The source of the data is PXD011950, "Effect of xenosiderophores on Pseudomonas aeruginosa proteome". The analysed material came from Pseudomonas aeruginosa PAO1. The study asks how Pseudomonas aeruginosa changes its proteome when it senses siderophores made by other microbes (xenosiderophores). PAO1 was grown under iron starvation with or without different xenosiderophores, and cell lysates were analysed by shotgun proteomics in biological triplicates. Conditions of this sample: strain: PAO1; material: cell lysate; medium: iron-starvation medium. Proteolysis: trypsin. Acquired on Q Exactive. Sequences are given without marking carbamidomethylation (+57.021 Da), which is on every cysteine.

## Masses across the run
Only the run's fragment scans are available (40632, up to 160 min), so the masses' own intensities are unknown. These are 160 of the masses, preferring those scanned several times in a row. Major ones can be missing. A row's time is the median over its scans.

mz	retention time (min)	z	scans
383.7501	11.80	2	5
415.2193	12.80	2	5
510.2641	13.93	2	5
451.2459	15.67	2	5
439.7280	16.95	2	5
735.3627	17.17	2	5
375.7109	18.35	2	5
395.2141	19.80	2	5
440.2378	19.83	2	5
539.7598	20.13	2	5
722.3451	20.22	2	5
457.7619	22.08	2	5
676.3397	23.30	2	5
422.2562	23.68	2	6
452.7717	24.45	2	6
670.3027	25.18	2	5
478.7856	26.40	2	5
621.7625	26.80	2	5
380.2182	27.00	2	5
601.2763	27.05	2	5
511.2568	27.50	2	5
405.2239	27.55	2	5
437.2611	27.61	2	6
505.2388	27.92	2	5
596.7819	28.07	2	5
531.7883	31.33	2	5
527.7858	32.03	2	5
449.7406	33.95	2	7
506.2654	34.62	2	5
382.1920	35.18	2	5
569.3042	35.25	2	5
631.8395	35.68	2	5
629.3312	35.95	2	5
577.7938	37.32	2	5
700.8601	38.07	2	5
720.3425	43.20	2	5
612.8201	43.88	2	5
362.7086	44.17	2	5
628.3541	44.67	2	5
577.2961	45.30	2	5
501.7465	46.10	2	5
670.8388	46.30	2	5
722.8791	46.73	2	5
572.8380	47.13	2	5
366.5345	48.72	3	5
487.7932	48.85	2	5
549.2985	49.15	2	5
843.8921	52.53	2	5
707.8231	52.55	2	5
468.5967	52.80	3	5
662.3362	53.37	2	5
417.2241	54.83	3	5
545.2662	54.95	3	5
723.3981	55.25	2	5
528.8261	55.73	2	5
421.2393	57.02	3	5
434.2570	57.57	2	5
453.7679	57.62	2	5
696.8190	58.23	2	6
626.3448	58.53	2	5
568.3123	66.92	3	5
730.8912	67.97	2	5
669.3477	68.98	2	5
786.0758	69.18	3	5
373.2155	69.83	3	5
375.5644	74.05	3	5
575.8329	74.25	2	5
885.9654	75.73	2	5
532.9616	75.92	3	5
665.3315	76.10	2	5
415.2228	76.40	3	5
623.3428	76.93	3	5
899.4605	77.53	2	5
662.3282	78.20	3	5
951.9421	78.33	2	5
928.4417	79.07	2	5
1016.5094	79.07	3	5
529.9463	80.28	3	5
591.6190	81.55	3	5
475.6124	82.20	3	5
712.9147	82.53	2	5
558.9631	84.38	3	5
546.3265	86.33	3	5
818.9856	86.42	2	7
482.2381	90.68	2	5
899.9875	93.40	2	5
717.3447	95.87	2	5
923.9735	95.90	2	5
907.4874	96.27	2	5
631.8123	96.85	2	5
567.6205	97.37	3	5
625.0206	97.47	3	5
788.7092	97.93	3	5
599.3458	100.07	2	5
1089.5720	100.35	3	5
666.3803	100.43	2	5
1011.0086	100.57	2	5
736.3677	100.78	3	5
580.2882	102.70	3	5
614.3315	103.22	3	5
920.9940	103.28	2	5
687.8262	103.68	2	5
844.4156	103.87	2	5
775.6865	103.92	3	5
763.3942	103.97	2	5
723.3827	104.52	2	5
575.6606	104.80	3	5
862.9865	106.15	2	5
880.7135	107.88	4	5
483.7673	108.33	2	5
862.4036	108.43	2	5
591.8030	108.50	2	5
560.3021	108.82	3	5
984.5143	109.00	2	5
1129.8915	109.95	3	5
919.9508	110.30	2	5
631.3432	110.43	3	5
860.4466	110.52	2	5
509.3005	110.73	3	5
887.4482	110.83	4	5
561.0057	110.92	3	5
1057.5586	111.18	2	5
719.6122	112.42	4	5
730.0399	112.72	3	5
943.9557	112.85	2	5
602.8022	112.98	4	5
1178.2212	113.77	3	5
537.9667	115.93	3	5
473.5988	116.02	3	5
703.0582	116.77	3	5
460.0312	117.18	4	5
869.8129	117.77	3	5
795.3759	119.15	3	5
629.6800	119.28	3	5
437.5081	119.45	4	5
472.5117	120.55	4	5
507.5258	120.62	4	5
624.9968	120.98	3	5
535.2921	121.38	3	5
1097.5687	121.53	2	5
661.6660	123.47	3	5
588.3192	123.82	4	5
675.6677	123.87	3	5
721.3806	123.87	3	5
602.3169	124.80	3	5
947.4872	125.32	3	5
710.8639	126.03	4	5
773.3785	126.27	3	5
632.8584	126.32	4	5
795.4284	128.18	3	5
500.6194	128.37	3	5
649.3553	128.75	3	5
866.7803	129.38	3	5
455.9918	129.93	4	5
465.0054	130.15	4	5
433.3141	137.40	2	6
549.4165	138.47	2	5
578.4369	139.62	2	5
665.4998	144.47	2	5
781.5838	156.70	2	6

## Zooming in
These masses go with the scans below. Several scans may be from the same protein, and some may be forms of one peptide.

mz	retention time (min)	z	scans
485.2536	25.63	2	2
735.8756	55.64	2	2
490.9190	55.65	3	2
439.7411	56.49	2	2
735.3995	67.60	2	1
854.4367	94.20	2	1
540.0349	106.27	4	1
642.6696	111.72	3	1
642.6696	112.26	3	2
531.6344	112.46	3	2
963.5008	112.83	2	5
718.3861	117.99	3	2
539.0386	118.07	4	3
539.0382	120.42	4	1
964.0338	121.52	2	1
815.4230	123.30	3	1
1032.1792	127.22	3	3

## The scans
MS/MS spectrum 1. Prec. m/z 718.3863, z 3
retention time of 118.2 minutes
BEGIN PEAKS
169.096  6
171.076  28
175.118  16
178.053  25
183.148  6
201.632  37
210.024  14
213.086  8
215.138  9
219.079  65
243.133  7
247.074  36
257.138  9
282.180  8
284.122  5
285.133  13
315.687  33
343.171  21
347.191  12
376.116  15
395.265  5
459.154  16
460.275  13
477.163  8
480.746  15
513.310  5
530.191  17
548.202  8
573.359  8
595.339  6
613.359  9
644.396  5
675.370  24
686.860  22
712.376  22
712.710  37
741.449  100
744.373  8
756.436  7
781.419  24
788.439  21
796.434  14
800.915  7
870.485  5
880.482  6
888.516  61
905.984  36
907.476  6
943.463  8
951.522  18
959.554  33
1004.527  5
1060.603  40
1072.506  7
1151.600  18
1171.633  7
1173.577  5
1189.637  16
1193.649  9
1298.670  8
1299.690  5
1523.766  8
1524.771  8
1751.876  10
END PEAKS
Proposed peptide: EGRPIIDVALENTDLDRAR
Confidence: 90%
What each peak is: 175.118 (y1), 201.632 (y3++), 315.687 (y5++), 480.746 (y8++), 686.860 (y12++), 744.373 (y13++), 800.915 (y14++), 905.984 (y16++), 675.370 (y18+++), 343.171 (b3), 781.419 (b7), 880.482 (b8), 951.522 (b9), 1193.649 (b11), 1523.766 (b14), 1751.876 (b16), 943.463 (y8-NH3), 1072.506 (y9-NH3), 712.376 (p-H2O+++), 712.710 (p-NH3+++), 1524.771 (b14 isotope)
Another precursor seems to contribute: DMETAFPALLAEK (2+), giving 247.074 (b2), 347.191 (y3), 376.116 (b3), 460.275 (y4), 477.163 (b4), 548.202 (b5), 573.359 (y5), 644.396 (y6), 741.449 (y7), 888.516 (y8), 959.554 (y9), 1060.603 (y10), 1189.637 (y11)

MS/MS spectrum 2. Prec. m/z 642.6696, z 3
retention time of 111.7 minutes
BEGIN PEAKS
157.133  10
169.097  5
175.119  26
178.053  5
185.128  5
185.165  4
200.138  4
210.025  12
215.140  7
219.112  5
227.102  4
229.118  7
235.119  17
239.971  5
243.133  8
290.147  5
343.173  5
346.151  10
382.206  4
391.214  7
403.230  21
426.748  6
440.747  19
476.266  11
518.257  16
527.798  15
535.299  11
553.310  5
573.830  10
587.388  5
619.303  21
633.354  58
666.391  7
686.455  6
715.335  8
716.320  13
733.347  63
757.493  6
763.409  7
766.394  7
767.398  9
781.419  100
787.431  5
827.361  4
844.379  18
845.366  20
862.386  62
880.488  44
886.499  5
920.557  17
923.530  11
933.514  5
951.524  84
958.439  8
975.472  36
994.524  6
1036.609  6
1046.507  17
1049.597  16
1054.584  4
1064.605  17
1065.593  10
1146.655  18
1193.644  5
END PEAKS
Relative to scan 1, this peptide measures about 227.15 Da lighter. Recurring here: scan 1's b3, b7, b8, b9, b11 and y1.
Proposed peptide: EGRPIIDVALENTDLDR
Confidence: 99%
What each peak is: 175.119 (y1), 290.147 (y2), 403.230 (y3), 518.257 (y4), 619.303 (y5), 733.347 (y6), 862.386 (y7), 975.472 (y8), 1046.507 (y9), 343.173 (b3), 553.310 (b5), 666.391 (b6), 781.419 (b7), 391.214 (b7++), 880.488 (b8), 440.747 (b8++), 951.524 (b9), 476.266 (b9++), 1064.605 (b10), 1193.644 (b11), 715.335 (y6-H2O), 716.320 (y6-NH3), 844.379 (y7-H2O), 845.366 (y7-NH3), 958.439 (y8-NH3), 535.299 (b5-H2O), 763.409 (b7-H2O), 382.206 (b7-H2O++), 933.514 (b9-H2O), 923.530 (a9), 1036.609 (a10), 157.133 (int AL-CO), 185.128 (int AL), 215.140 (int LE-CO), 229.118 (int ID), 243.133 (int LE)

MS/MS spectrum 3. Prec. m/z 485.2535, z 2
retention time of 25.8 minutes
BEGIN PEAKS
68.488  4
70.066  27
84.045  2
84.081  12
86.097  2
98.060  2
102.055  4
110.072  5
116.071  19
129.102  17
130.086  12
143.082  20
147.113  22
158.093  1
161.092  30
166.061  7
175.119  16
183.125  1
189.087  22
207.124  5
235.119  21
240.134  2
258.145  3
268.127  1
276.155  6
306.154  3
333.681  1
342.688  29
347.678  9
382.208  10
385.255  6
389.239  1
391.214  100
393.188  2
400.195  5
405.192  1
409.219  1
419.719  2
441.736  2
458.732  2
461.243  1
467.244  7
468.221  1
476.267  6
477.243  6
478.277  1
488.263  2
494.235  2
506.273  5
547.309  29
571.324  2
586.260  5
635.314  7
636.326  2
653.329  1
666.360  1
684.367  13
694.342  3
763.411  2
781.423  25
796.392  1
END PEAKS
Proposed peptide: STPHASLEK
Confidence: 99%
What each peak is: 147.113 (y1), 276.155 (y2), 389.239 (y3), 476.267 (y4), 547.309 (y5), 684.367 (y6), 342.688 (y6++), 781.423 (y7), 391.214 (y7++), 441.736 (y8++), 189.087 (b2), 494.235 (b5), 347.678 (b7++), 129.102 (y1-H2O), 130.086 (y1-NH3), 666.360 (y6-H2O), 333.681 (y6-H2O++), 763.411 (y7-H2O), 382.208 (y7-H2O++), 268.127 (b3-H2O), 405.192 (b4-H2O), 161.092 (a2), 258.145 (a3), 207.124 (int PH-CO), 235.119 (int PH), 306.154 (int PHA), 393.188 (int PHAS), 409.219 (int HASL), 506.273 (int PHASL), 635.314 (int PHASLE), 70.066 (imm P), 84.045 (imm E-H2O), 84.081 (imm K-NH3), 86.097 (imm L/I), 102.055 (imm E), 110.072 (imm H)
Another precursor seems to contribute: RQDGEPLR (2+), giving 175.119 (y1), 385.255 (y3), 400.195 (b3), 586.260 (b5), 796.392 (b7)

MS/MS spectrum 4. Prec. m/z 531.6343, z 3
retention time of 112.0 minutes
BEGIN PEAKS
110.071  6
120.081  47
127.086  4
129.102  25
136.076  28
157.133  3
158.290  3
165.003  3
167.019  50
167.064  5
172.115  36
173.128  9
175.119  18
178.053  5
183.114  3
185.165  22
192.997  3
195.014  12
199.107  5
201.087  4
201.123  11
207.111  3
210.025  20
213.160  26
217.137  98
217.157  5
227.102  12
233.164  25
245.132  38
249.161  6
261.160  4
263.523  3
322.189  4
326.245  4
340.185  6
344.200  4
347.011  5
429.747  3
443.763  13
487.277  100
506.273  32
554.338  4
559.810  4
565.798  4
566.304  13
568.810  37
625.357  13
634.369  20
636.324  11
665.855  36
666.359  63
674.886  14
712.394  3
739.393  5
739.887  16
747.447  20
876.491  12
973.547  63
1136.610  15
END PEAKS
Proposed peptide: MLVLYPEIKPYAR
Confidence: 99%
What each peak is: 175.119 (y1), 506.273 (y4), 634.369 (y5), 747.447 (y6), 876.491 (y7), 973.547 (y8), 487.277 (y8++), 1136.610 (y9), 568.810 (y9++), 625.357 (y10++), 674.886 (y11++), 245.132 (b2), 344.200 (b3), 429.747 (y7-H2O++), 559.810 (y9-H2O++), 665.855 (b11-NH3++), 217.137 (a2), 185.165 (int LV-CO), 199.107 (int PE-CO), 213.160 (int LV), 227.102 (int PE), 326.245 (int LVL), 340.185 (int PEI), 136.076 (imm Y)

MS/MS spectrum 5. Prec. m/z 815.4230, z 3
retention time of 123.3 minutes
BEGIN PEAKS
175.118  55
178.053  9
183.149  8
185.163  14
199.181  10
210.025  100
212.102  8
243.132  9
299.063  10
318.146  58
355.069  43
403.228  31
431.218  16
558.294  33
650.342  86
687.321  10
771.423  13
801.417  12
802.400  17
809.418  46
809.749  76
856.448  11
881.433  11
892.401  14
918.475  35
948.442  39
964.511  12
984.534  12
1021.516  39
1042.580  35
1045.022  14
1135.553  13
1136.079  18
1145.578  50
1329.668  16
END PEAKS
Against scan 2, the neutral mass is about 518.26 Da heavier. Shared peaks include that scan's y1 and y3. Shifted by that mass, divided by the ion's charge: that scan's b7++ to 650.342 (b11++ here).
Proposed peptide: QAYREGRPIIDVALENTDLDR
Confidence: 90%
What each peak is: 175.118 (y1), 403.228 (y3), 1145.578 (y10), 431.218 (b7++), 650.342 (b11++), 1021.516 (b18++), 687.321 (b6-H2O), 809.418 (p-H2O+++), 809.749 (p-NH3+++), 243.132 (int LE)

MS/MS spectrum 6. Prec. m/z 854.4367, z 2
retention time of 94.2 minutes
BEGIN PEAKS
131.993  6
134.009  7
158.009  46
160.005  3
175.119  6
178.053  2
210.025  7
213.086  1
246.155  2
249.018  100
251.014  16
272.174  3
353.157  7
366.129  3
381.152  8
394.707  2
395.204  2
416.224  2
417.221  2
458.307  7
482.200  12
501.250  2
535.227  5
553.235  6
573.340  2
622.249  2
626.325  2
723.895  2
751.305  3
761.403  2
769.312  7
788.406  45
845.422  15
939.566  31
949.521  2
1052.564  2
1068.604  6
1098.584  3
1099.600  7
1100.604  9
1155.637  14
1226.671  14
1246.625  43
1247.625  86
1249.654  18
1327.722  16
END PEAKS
Proposed peptide: DAGHTASEPGIVDALVR
Confidence: 99%
What each peak is: 175.119 (y1), 458.307 (y4), 573.340 (y5), 939.566 (y9), 1068.604 (y10), 1155.637 (y11), 1226.671 (y12), 1327.722 (y13), 761.403 (y15++), 381.152 (b4), 482.200 (b5), 553.235 (b6), 769.312 (b8), 723.895 (y14-H2O++), 788.406 (y16-NH3++), 535.227 (b6-H2O), 751.305 (b8-H2O), 353.157 (a4)

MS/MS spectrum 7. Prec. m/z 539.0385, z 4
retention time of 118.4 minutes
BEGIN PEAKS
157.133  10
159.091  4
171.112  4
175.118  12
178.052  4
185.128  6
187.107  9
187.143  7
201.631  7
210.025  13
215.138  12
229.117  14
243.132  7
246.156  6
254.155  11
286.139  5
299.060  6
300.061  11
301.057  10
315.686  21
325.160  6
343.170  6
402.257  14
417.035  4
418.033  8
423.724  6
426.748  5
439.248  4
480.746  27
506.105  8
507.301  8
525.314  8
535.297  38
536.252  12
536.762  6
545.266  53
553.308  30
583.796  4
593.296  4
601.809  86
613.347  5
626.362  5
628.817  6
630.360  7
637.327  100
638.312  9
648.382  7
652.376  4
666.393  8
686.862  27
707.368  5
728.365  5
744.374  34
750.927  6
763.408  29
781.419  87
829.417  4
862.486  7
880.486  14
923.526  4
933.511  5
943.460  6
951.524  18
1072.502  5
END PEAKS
Same neutral mass as scan 1, in a different charge state and at about the same time. Shared peaks include that scan's b8, b9, y1, y3++, y5++, y8++, y12++ and y13++.
Proposed peptide: EGRPIIDVALENTDLDRAR
Confidence: 99%
What each peak is: 175.118 (y1), 246.156 (y2), 402.257 (y3), 201.631 (y3++), 315.686 (y5++), 423.724 (y7++), 480.746 (y8++), 545.266 (y9++), 601.809 (y10++), 637.327 (y11++), 686.862 (y12++), 744.374 (y13++), 343.170 (b3), 553.308 (b5), 666.393 (b6), 781.419 (b7), 880.486 (b8), 951.524 (b9), 728.365 (y6-NH3), 829.417 (y7-NH3), 943.460 (y8-NH3), 1072.502 (y9-NH3), 593.296 (y10-NH3++), 628.817 (y11-NH3++), 325.160 (b3-H2O), 535.297 (b5-H2O), 648.382 (b6-H2O), 763.408 (b7-H2O), 933.511 (b9-H2O), 525.314 (a5), 923.526 (a9), 157.133 (int AL-CO), 171.112 (int VA), 185.128 (int AL), 215.138 (int LE-CO), 229.117 (int ID), 243.132 (int LE), 286.139 (int DVA)

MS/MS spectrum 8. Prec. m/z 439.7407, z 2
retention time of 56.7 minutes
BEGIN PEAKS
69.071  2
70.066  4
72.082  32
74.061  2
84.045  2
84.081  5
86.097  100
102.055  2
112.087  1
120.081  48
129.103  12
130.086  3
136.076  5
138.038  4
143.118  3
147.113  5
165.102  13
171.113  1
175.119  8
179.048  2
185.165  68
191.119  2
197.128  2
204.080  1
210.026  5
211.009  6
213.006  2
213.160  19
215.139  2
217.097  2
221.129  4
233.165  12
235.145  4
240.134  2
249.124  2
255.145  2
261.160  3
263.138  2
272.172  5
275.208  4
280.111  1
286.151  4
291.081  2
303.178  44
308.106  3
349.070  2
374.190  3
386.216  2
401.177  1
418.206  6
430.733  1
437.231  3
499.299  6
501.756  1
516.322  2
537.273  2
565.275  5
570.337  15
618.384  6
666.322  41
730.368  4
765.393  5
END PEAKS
Proposed peptide: IVTFDQR
Confidence: 99%
What each peak is: 175.119 (y1), 303.178 (y2), 418.206 (y3), 565.275 (y4), 666.322 (y5), 765.393 (y6), 213.160 (b2), 286.151 (y2-NH3), 401.177 (y3-NH3), 374.190 (y6-H2O++), 185.165 (a2), 430.733 (p-H2O++), 221.129 (int TF-CO), 249.124 (int TF), 72.082 (imm V), 74.061 (imm T), 84.045 (imm Q-NH3), 86.097 (imm L/I), 112.087 (imm R-NH3), 120.081 (imm F)
Another precursor seems to contribute: FCALNPR (2+), giving 272.172 (y2), 308.106 (b2), 386.216 (y3), 499.299 (y4), 570.337 (y5), 730.368 (y6)

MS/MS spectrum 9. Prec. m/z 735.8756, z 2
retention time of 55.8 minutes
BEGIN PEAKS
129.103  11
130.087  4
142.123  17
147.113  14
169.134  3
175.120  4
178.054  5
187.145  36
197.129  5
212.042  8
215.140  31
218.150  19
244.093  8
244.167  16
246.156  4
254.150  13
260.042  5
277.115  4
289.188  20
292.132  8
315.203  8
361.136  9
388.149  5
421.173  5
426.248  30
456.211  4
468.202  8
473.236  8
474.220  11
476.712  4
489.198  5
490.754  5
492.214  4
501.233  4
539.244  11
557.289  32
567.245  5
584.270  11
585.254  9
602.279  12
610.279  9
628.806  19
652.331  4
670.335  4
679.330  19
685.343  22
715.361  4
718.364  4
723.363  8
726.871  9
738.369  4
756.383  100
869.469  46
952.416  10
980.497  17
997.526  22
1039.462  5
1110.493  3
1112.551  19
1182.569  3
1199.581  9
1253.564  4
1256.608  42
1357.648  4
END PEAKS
Proposed peptide: LTGSDQIAQMHAAK
Confidence: 99%
What each peak is: 147.113 (y1), 218.150 (y2), 289.188 (y3), 426.248 (y4), 557.289 (y5), 685.343 (y6), 756.383 (y7), 869.469 (y8), 997.526 (y9), 1112.551 (y10), 1199.581 (y11), 1256.608 (y12), 628.806 (y12++), 1357.648 (y13), 679.330 (y13++), 215.140 (b2), 474.220 (b5), 602.279 (b6), 715.361 (b7), 1182.569 (b11), 129.103 (y1-H2O), 130.087 (y1-NH3), 980.497 (y9-NH3), 490.754 (y9-NH3++), 197.129 (b2-H2O), 254.150 (b3-H2O), 456.211 (b5-H2O), 584.270 (b6-H2O), 585.254 (b6-NH3), 187.145 (a2), 244.167 (a3), 726.871 (p-H2O++), 244.093 (int DQ), 361.136 (int TGSD), 388.149 (int GSDQ), 468.202 (int AQMH)

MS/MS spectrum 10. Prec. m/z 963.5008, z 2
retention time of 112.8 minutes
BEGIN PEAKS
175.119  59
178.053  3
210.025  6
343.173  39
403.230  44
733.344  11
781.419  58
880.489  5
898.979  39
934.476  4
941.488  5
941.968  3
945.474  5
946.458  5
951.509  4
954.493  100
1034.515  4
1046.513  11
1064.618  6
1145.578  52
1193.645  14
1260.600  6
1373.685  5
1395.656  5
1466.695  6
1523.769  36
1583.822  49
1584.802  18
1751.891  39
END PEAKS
Same neutral mass as scan 2, at another charge. Shared peaks include that scan's b7, b8, b10, b11, y1, y3, y6 and y9.
Proposed peptide: EGRPIIDVALENTDLDR
Confidence: 99%
What each peak is: 175.119 (y1), 403.230 (y3), 733.344 (y6), 1046.513 (y9), 1145.578 (y10), 1260.600 (y11), 1373.685 (y12), 1583.822 (y14), 898.979 (y16++), 343.173 (b3), 781.419 (b7), 880.489 (b8), 1064.618 (b10), 1193.645 (b11), 1523.769 (b14), 1751.891 (b16), 954.493 (p-H2O++)

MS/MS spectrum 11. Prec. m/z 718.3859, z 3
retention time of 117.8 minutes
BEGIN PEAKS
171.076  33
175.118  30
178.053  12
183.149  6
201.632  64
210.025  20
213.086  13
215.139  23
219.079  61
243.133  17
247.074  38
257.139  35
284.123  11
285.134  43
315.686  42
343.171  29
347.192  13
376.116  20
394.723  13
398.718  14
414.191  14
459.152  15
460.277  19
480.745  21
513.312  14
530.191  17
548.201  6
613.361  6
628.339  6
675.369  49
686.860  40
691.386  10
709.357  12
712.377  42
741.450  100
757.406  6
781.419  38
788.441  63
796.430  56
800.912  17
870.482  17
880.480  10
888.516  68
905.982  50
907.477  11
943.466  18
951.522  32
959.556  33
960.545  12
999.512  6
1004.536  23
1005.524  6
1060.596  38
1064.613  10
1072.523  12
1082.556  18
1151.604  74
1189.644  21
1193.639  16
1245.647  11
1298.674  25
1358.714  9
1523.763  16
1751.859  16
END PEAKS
The same precursor as scan 1 and at about the same time. Shared peaks include scan 1's y1, y3++, y5++, y8++, y12++, y14++, y16++ and y18+++.
Proposed peptide: EGRPIIDVALENTDLDRAR
Confidence: 90%
What each peak is: 175.118 (y1), 201.632 (y3++), 315.686 (y5++), 480.745 (y8++), 686.860 (y12++), 800.912 (y14++), 905.982 (y16++), 675.369 (y18+++), 343.171 (b3), 781.419 (b7), 880.480 (b8), 951.522 (b9), 1064.613 (b10), 1193.639 (b11), 1523.763 (b14), 1751.859 (b16), 712.377 (p-H2O+++)
Another precursor seems to contribute: DMETAFPALLAEK (2+), giving 247.074 (b2), 347.192 (y3), 376.116 (b3), 460.277 (y4), 548.201 (b5), 741.450 (y7), 888.516 (y8), 959.556 (y9), 1060.596 (y10), 1189.644 (y11)

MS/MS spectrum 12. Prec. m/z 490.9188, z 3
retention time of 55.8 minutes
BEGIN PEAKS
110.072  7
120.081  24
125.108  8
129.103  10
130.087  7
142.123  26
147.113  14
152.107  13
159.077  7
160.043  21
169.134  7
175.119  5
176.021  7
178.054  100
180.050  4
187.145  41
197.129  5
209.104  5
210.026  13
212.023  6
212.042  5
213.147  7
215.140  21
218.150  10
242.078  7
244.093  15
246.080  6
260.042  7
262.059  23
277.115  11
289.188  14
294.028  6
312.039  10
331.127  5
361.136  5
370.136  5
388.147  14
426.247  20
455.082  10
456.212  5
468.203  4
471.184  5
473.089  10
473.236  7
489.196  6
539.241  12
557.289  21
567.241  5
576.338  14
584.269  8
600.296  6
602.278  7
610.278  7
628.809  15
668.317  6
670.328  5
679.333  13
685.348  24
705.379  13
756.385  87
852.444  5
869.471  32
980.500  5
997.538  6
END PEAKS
The same neutral mass as scan 9, at another charge and at about the same time. Recurring here: that scan's y4, y5, y6, y7, y8, y9, y12++ and y13++.
Proposed peptide: LTGSDQIAQMHAAK
Confidence: 99%
What each peak is: 147.113 (y1), 218.150 (y2), 289.188 (y3), 426.247 (y4), 557.289 (y5), 685.348 (y6), 756.385 (y7), 869.471 (y8), 997.538 (y9), 600.296 (y11++), 628.809 (y12++), 679.333 (y13++), 215.140 (b2), 602.278 (b6), 129.103 (y1-H2O), 130.087 (y1-NH3), 668.317 (y6-NH3), 852.444 (y8-NH3), 980.500 (y9-NH3), 670.328 (y13-H2O++), 197.129 (b2-H2O), 456.212 (b5-H2O), 584.269 (b6-H2O), 187.145 (a2), 159.077 (int TG), 209.104 (int HA), 244.093 (int DQ), 331.127 (int SDQ), 361.136 (int TGSD), 388.147 (int GSDQ), 468.203 (int AQMH), 110.072 (imm H)

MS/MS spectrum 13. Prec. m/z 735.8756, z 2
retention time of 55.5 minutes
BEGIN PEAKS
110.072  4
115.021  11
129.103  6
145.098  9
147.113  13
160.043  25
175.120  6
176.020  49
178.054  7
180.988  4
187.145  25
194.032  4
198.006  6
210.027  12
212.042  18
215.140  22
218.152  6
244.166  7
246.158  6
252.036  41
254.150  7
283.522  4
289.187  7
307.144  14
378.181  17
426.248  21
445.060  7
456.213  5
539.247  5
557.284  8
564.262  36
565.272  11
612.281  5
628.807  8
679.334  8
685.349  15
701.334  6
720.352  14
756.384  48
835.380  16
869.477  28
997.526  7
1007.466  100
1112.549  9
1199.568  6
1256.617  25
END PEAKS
The same precursor as scan 9 and at about the same time. The peaks in common include that scan's y7, y8, y9, y10, y11, y12, y12++ and y13++.
Proposed peptide: LTGSDQIAQMHAAK
Confidence: 99%
What each peak is: 147.113 (y1), 218.152 (y2), 289.187 (y3), 426.248 (y4), 557.284 (y5), 685.349 (y6), 756.384 (y7), 869.477 (y8), 997.526 (y9), 1112.549 (y10), 1199.568 (y11), 1256.617 (y12), 628.807 (y12++), 679.334 (y13++), 215.140 (b2), 129.103 (y1-H2O), 254.150 (b3-H2O), 456.213 (b5-H2O), 187.145 (a2), 244.166 (a3), 110.072 (imm H)

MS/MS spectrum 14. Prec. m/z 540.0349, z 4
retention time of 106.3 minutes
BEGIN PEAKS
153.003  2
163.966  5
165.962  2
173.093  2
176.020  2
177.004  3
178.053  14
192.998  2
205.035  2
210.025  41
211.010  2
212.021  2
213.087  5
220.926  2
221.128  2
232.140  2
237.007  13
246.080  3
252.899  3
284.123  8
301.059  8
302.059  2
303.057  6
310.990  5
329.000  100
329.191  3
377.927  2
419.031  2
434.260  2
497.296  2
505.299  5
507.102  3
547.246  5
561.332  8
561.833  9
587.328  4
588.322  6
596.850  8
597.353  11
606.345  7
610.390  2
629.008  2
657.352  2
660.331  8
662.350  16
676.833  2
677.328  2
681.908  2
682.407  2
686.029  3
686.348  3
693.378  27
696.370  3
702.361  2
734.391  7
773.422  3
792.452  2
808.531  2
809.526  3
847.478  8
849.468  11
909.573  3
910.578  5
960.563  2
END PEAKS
Proposed peptide: not identified

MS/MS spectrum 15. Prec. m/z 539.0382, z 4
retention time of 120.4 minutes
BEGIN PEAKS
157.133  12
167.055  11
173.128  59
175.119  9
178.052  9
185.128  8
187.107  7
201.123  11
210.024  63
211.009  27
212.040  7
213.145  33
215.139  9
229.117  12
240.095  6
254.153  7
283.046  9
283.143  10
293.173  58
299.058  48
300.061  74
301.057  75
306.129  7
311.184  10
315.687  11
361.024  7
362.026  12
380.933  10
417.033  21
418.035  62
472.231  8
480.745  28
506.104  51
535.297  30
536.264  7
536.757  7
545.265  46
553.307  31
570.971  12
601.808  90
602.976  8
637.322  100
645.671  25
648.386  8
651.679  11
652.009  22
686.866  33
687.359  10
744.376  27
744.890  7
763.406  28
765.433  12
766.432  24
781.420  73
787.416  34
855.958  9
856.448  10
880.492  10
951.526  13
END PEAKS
The same precursor as scan 7, but 2 min later. The peaks in common include that scan's y1, y5++, y8++, y9++, y10++, y11++, y12++ and y13++.
Proposed peptide: EGRPIIDVALENTDLDRAR
Confidence: 99%
What each peak is: 175.119 (y1), 315.687 (y5++), 480.745 (y8++), 545.265 (y9++), 601.808 (y10++), 637.322 (y11++), 686.866 (y12++), 744.376 (y13++), 553.307 (b5), 781.420 (b7), 880.492 (b8), 951.526 (b9), 472.231 (y8-NH3++), 536.264 (y9-H2O++), 536.757 (y9-NH3++), 535.297 (b5-H2O), 648.386 (b6-H2O), 763.406 (b7-H2O), 311.184 (int GRP)

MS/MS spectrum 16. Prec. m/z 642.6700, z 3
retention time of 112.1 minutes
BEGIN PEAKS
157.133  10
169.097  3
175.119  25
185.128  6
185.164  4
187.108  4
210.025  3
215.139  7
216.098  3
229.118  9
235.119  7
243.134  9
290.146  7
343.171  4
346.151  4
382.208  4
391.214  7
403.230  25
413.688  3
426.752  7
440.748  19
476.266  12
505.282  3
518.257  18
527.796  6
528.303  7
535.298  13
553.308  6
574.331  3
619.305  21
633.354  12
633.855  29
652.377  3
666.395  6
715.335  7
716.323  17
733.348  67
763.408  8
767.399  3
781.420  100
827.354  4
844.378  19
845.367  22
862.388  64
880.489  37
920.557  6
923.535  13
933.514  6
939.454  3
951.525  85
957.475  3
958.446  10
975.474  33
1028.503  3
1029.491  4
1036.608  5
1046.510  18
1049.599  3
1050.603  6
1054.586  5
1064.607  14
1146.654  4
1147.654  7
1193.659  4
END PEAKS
The same neutral mass as scan 10, in a different charge state. Shared peaks include scan 10's b7, b8, b10, b11, y1, y3, y6 and y9.
Proposed peptide: EGRPIIDVALENTDLDR
Confidence: 99%
What each peak is: 175.119 (y1), 290.146 (y2), 403.230 (y3), 518.257 (y4), 619.305 (y5), 733.348 (y6), 862.388 (y7), 975.474 (y8), 1046.510 (y9), 343.171 (b3), 553.308 (b5), 666.395 (b6), 781.420 (b7), 391.214 (b7++), 880.489 (b8), 440.748 (b8++), 951.525 (b9), 476.266 (b9++), 1064.607 (b10), 1193.659 (b11), 715.335 (y6-H2O), 716.323 (y6-NH3), 844.378 (y7-H2O), 845.367 (y7-NH3), 958.446 (y8-NH3), 1028.503 (y9-H2O), 1029.491 (y9-NH3), 535.298 (b5-H2O), 763.408 (b7-H2O), 382.208 (b7-H2O++), 933.514 (b9-H2O), 923.535 (a9), 157.133 (int AL-CO), 185.128 (int AL), 215.139 (int LE-CO), 216.098 (int NT), 229.118 (int ID), 243.134 (int LE)

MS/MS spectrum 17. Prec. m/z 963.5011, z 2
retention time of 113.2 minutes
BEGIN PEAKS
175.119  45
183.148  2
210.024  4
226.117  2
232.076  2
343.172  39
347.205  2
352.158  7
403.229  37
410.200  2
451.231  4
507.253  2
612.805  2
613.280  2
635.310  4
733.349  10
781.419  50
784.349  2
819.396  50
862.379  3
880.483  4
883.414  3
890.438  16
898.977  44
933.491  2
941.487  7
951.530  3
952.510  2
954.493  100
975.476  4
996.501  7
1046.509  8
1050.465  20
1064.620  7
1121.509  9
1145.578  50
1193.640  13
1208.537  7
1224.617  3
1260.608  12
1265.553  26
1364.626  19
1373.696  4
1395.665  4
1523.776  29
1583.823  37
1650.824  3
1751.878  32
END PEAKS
Same neutral mass as scan 16, in a different charge state. The peaks in common include scan 16's b10, b11, y1, y3, y6, y7, y8 and y9.
Proposed peptide: EGRPIIDVALENTDLDR
Confidence: 99%
What each peak is: 175.119 (y1), 403.229 (y3), 733.349 (y6), 862.379 (y7), 975.476 (y8), 1046.509 (y9), 1145.578 (y10), 1260.608 (y11), 1373.696 (y12), 1583.823 (y14), 898.977 (y16++), 343.172 (b3), 781.419 (b7), 880.483 (b8), 951.530 (b9), 1064.620 (b10), 1193.640 (b11), 1523.776 (b14), 1751.878 (b16), 954.493 (p-H2O++)

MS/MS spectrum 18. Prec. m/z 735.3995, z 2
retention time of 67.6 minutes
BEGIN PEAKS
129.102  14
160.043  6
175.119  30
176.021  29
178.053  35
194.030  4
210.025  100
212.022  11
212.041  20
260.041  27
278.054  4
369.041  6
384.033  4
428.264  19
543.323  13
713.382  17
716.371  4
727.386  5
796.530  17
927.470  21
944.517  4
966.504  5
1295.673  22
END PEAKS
Proposed peptide: TATLRPNPMVVDR
Confidence: 80%
What each peak is: 175.119 (y1), 716.371 (y6), 927.470 (y8), 543.323 (b5), 1295.673 (b12)

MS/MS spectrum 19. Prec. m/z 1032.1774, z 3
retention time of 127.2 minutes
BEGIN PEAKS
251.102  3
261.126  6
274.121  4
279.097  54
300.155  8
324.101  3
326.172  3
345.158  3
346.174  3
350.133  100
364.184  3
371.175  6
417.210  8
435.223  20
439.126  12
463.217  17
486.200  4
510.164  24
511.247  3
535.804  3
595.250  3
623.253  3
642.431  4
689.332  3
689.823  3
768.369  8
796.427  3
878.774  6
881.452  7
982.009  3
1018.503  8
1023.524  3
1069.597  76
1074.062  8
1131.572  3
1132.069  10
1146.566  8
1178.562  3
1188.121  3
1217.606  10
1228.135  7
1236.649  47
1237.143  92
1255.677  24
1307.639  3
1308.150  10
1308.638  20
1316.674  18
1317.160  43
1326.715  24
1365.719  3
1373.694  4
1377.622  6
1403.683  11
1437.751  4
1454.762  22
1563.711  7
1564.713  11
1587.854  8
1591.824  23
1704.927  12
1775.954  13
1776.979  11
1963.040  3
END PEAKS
Proposed peptide: YDAICPLDNAWALHQAWPNSELQIIR
Confidence: 99%
What each peak is: 642.431 (y5), 1069.597 (y9), 1255.677 (y10), 1326.715 (y11), 1454.762 (y12), 1591.824 (y13), 796.427 (y13++), 1704.927 (y14), 1775.954 (y15), 1074.062 (y18++), 1131.572 (y19++), 1188.121 (y20++), 1236.649 (y21++), 1316.674 (y22++), 279.097 (b2), 350.133 (b3), 463.217 (b4), 623.253 (b5), 1437.751 (y12-NH3), 1228.135 (y21-NH3++), 1307.639 (y22-H2O++), 1308.150 (y22-NH3++), 251.102 (a2), 435.223 (a4), 595.250 (a5), 274.121 (int IC), 300.155 (int DAI), 326.172 (int PLD), 345.158 (int AIC), 371.175 (int ICP), 486.200 (int CPLD), 511.247 (int PLDNA), 1237.143 (y21++ isotope)

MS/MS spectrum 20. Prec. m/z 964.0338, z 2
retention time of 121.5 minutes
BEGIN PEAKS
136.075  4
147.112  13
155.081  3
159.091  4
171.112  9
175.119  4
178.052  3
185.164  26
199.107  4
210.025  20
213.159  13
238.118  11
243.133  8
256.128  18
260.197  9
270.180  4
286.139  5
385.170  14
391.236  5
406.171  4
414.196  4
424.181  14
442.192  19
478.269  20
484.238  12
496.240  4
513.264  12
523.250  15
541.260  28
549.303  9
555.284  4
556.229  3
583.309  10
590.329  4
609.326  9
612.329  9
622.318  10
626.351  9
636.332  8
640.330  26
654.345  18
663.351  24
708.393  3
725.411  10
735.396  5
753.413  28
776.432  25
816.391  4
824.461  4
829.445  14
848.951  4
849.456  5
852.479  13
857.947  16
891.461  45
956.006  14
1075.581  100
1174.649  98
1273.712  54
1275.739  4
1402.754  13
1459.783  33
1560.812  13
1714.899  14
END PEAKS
Proposed peptide: LVGPTGEVVLADINASMLK
Confidence: 99%
What each peak is: 147.112 (y1), 260.197 (y2), 391.236 (y3), 478.269 (y4), 549.303 (y5), 663.351 (y6), 776.432 (y7), 891.461 (y8), 1075.581 (y10), 1174.649 (y11), 1273.712 (y12), 1402.754 (y13), 1459.783 (y14), 1560.812 (y15), 829.445 (y16++), 1714.899 (y17), 857.947 (y17++), 213.159 (b2), 270.180 (b3), 654.345 (b7), 753.413 (b8), 852.479 (b9), 848.951 (y17-H2O++), 636.332 (b7-H2O), 735.396 (b8-H2O), 185.164 (a2), 626.351 (a7), 155.081 (int GP), 171.112 (int PT-CO), 199.107 (int PT), 238.118 (int GPT-H2O), 256.128 (int GPT), 286.139 (int GEV), 385.170 (int PTGE), 414.196 (int ADIN), 484.238 (int PTGEV), 583.309 (int PTGEVV), 849.456 (y17-H2O++ isotope)

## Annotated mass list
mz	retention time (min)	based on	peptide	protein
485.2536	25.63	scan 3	STPHASLEK	Proline iminopeptidase (Q9HUA3)
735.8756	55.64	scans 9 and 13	LTGSDQIAQMHAAK	Proline iminopeptidase (Q9HUA3)
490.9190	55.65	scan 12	LTGSDQIAQMHAAK	Proline iminopeptidase (Q9HUA3)
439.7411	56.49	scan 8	IVTFDQR	Proline iminopeptidase (Q9HUA3)
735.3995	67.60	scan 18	TATLRPNPMVVDR (uncertain)	Proline iminopeptidase (Q9HUA3), if the peptide is right
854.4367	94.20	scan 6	DAGHTASEPGIVDALVR	Proline iminopeptidase (Q9HUA3)
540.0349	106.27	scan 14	unassigned	-
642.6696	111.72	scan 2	EGRPIIDVALENTDLDR	fumC2
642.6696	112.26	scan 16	EGRPIIDVALENTDLDR	fumC2
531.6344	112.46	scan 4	MLVLYPEIKPYAR	Proline iminopeptidase (Q9HUA3)
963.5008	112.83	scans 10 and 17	EGRPIIDVALENTDLDR	fumC2
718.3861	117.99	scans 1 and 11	EGRPIIDVALENTDLDRAR	fumC2
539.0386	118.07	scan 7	EGRPIIDVALENTDLDRAR	fumC2
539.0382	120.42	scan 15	EGRPIIDVALENTDLDRAR	fumC2
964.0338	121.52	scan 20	LVGPTGEVVLADINASMLK	ubiE
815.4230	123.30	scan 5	QAYREGRPIIDVALENTDLDR	fumC2
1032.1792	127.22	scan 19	YDAICPLDNAWALHQAWPNSELQIIR	Proline iminopeptidase (Q9HUA3)

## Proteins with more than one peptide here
- Scans 1, 2, 5, 7, 10, 11, 15, 16 and 17: 3 peptides of Fumarate hydratase class II 2 (fumC2, Q51404). These scans cover residues 421-443 of its 458 residues.
- Scans 3, 4, 6, 8, 9, 12, 13 and 19: 6 peptides of Proline iminopeptidase (PA5080, Q9HUA3). These scans cover residues 1-13, 63-69, 74-82, 182-195 and 264-306 of its 323 residues. Scan 18 may belong here too.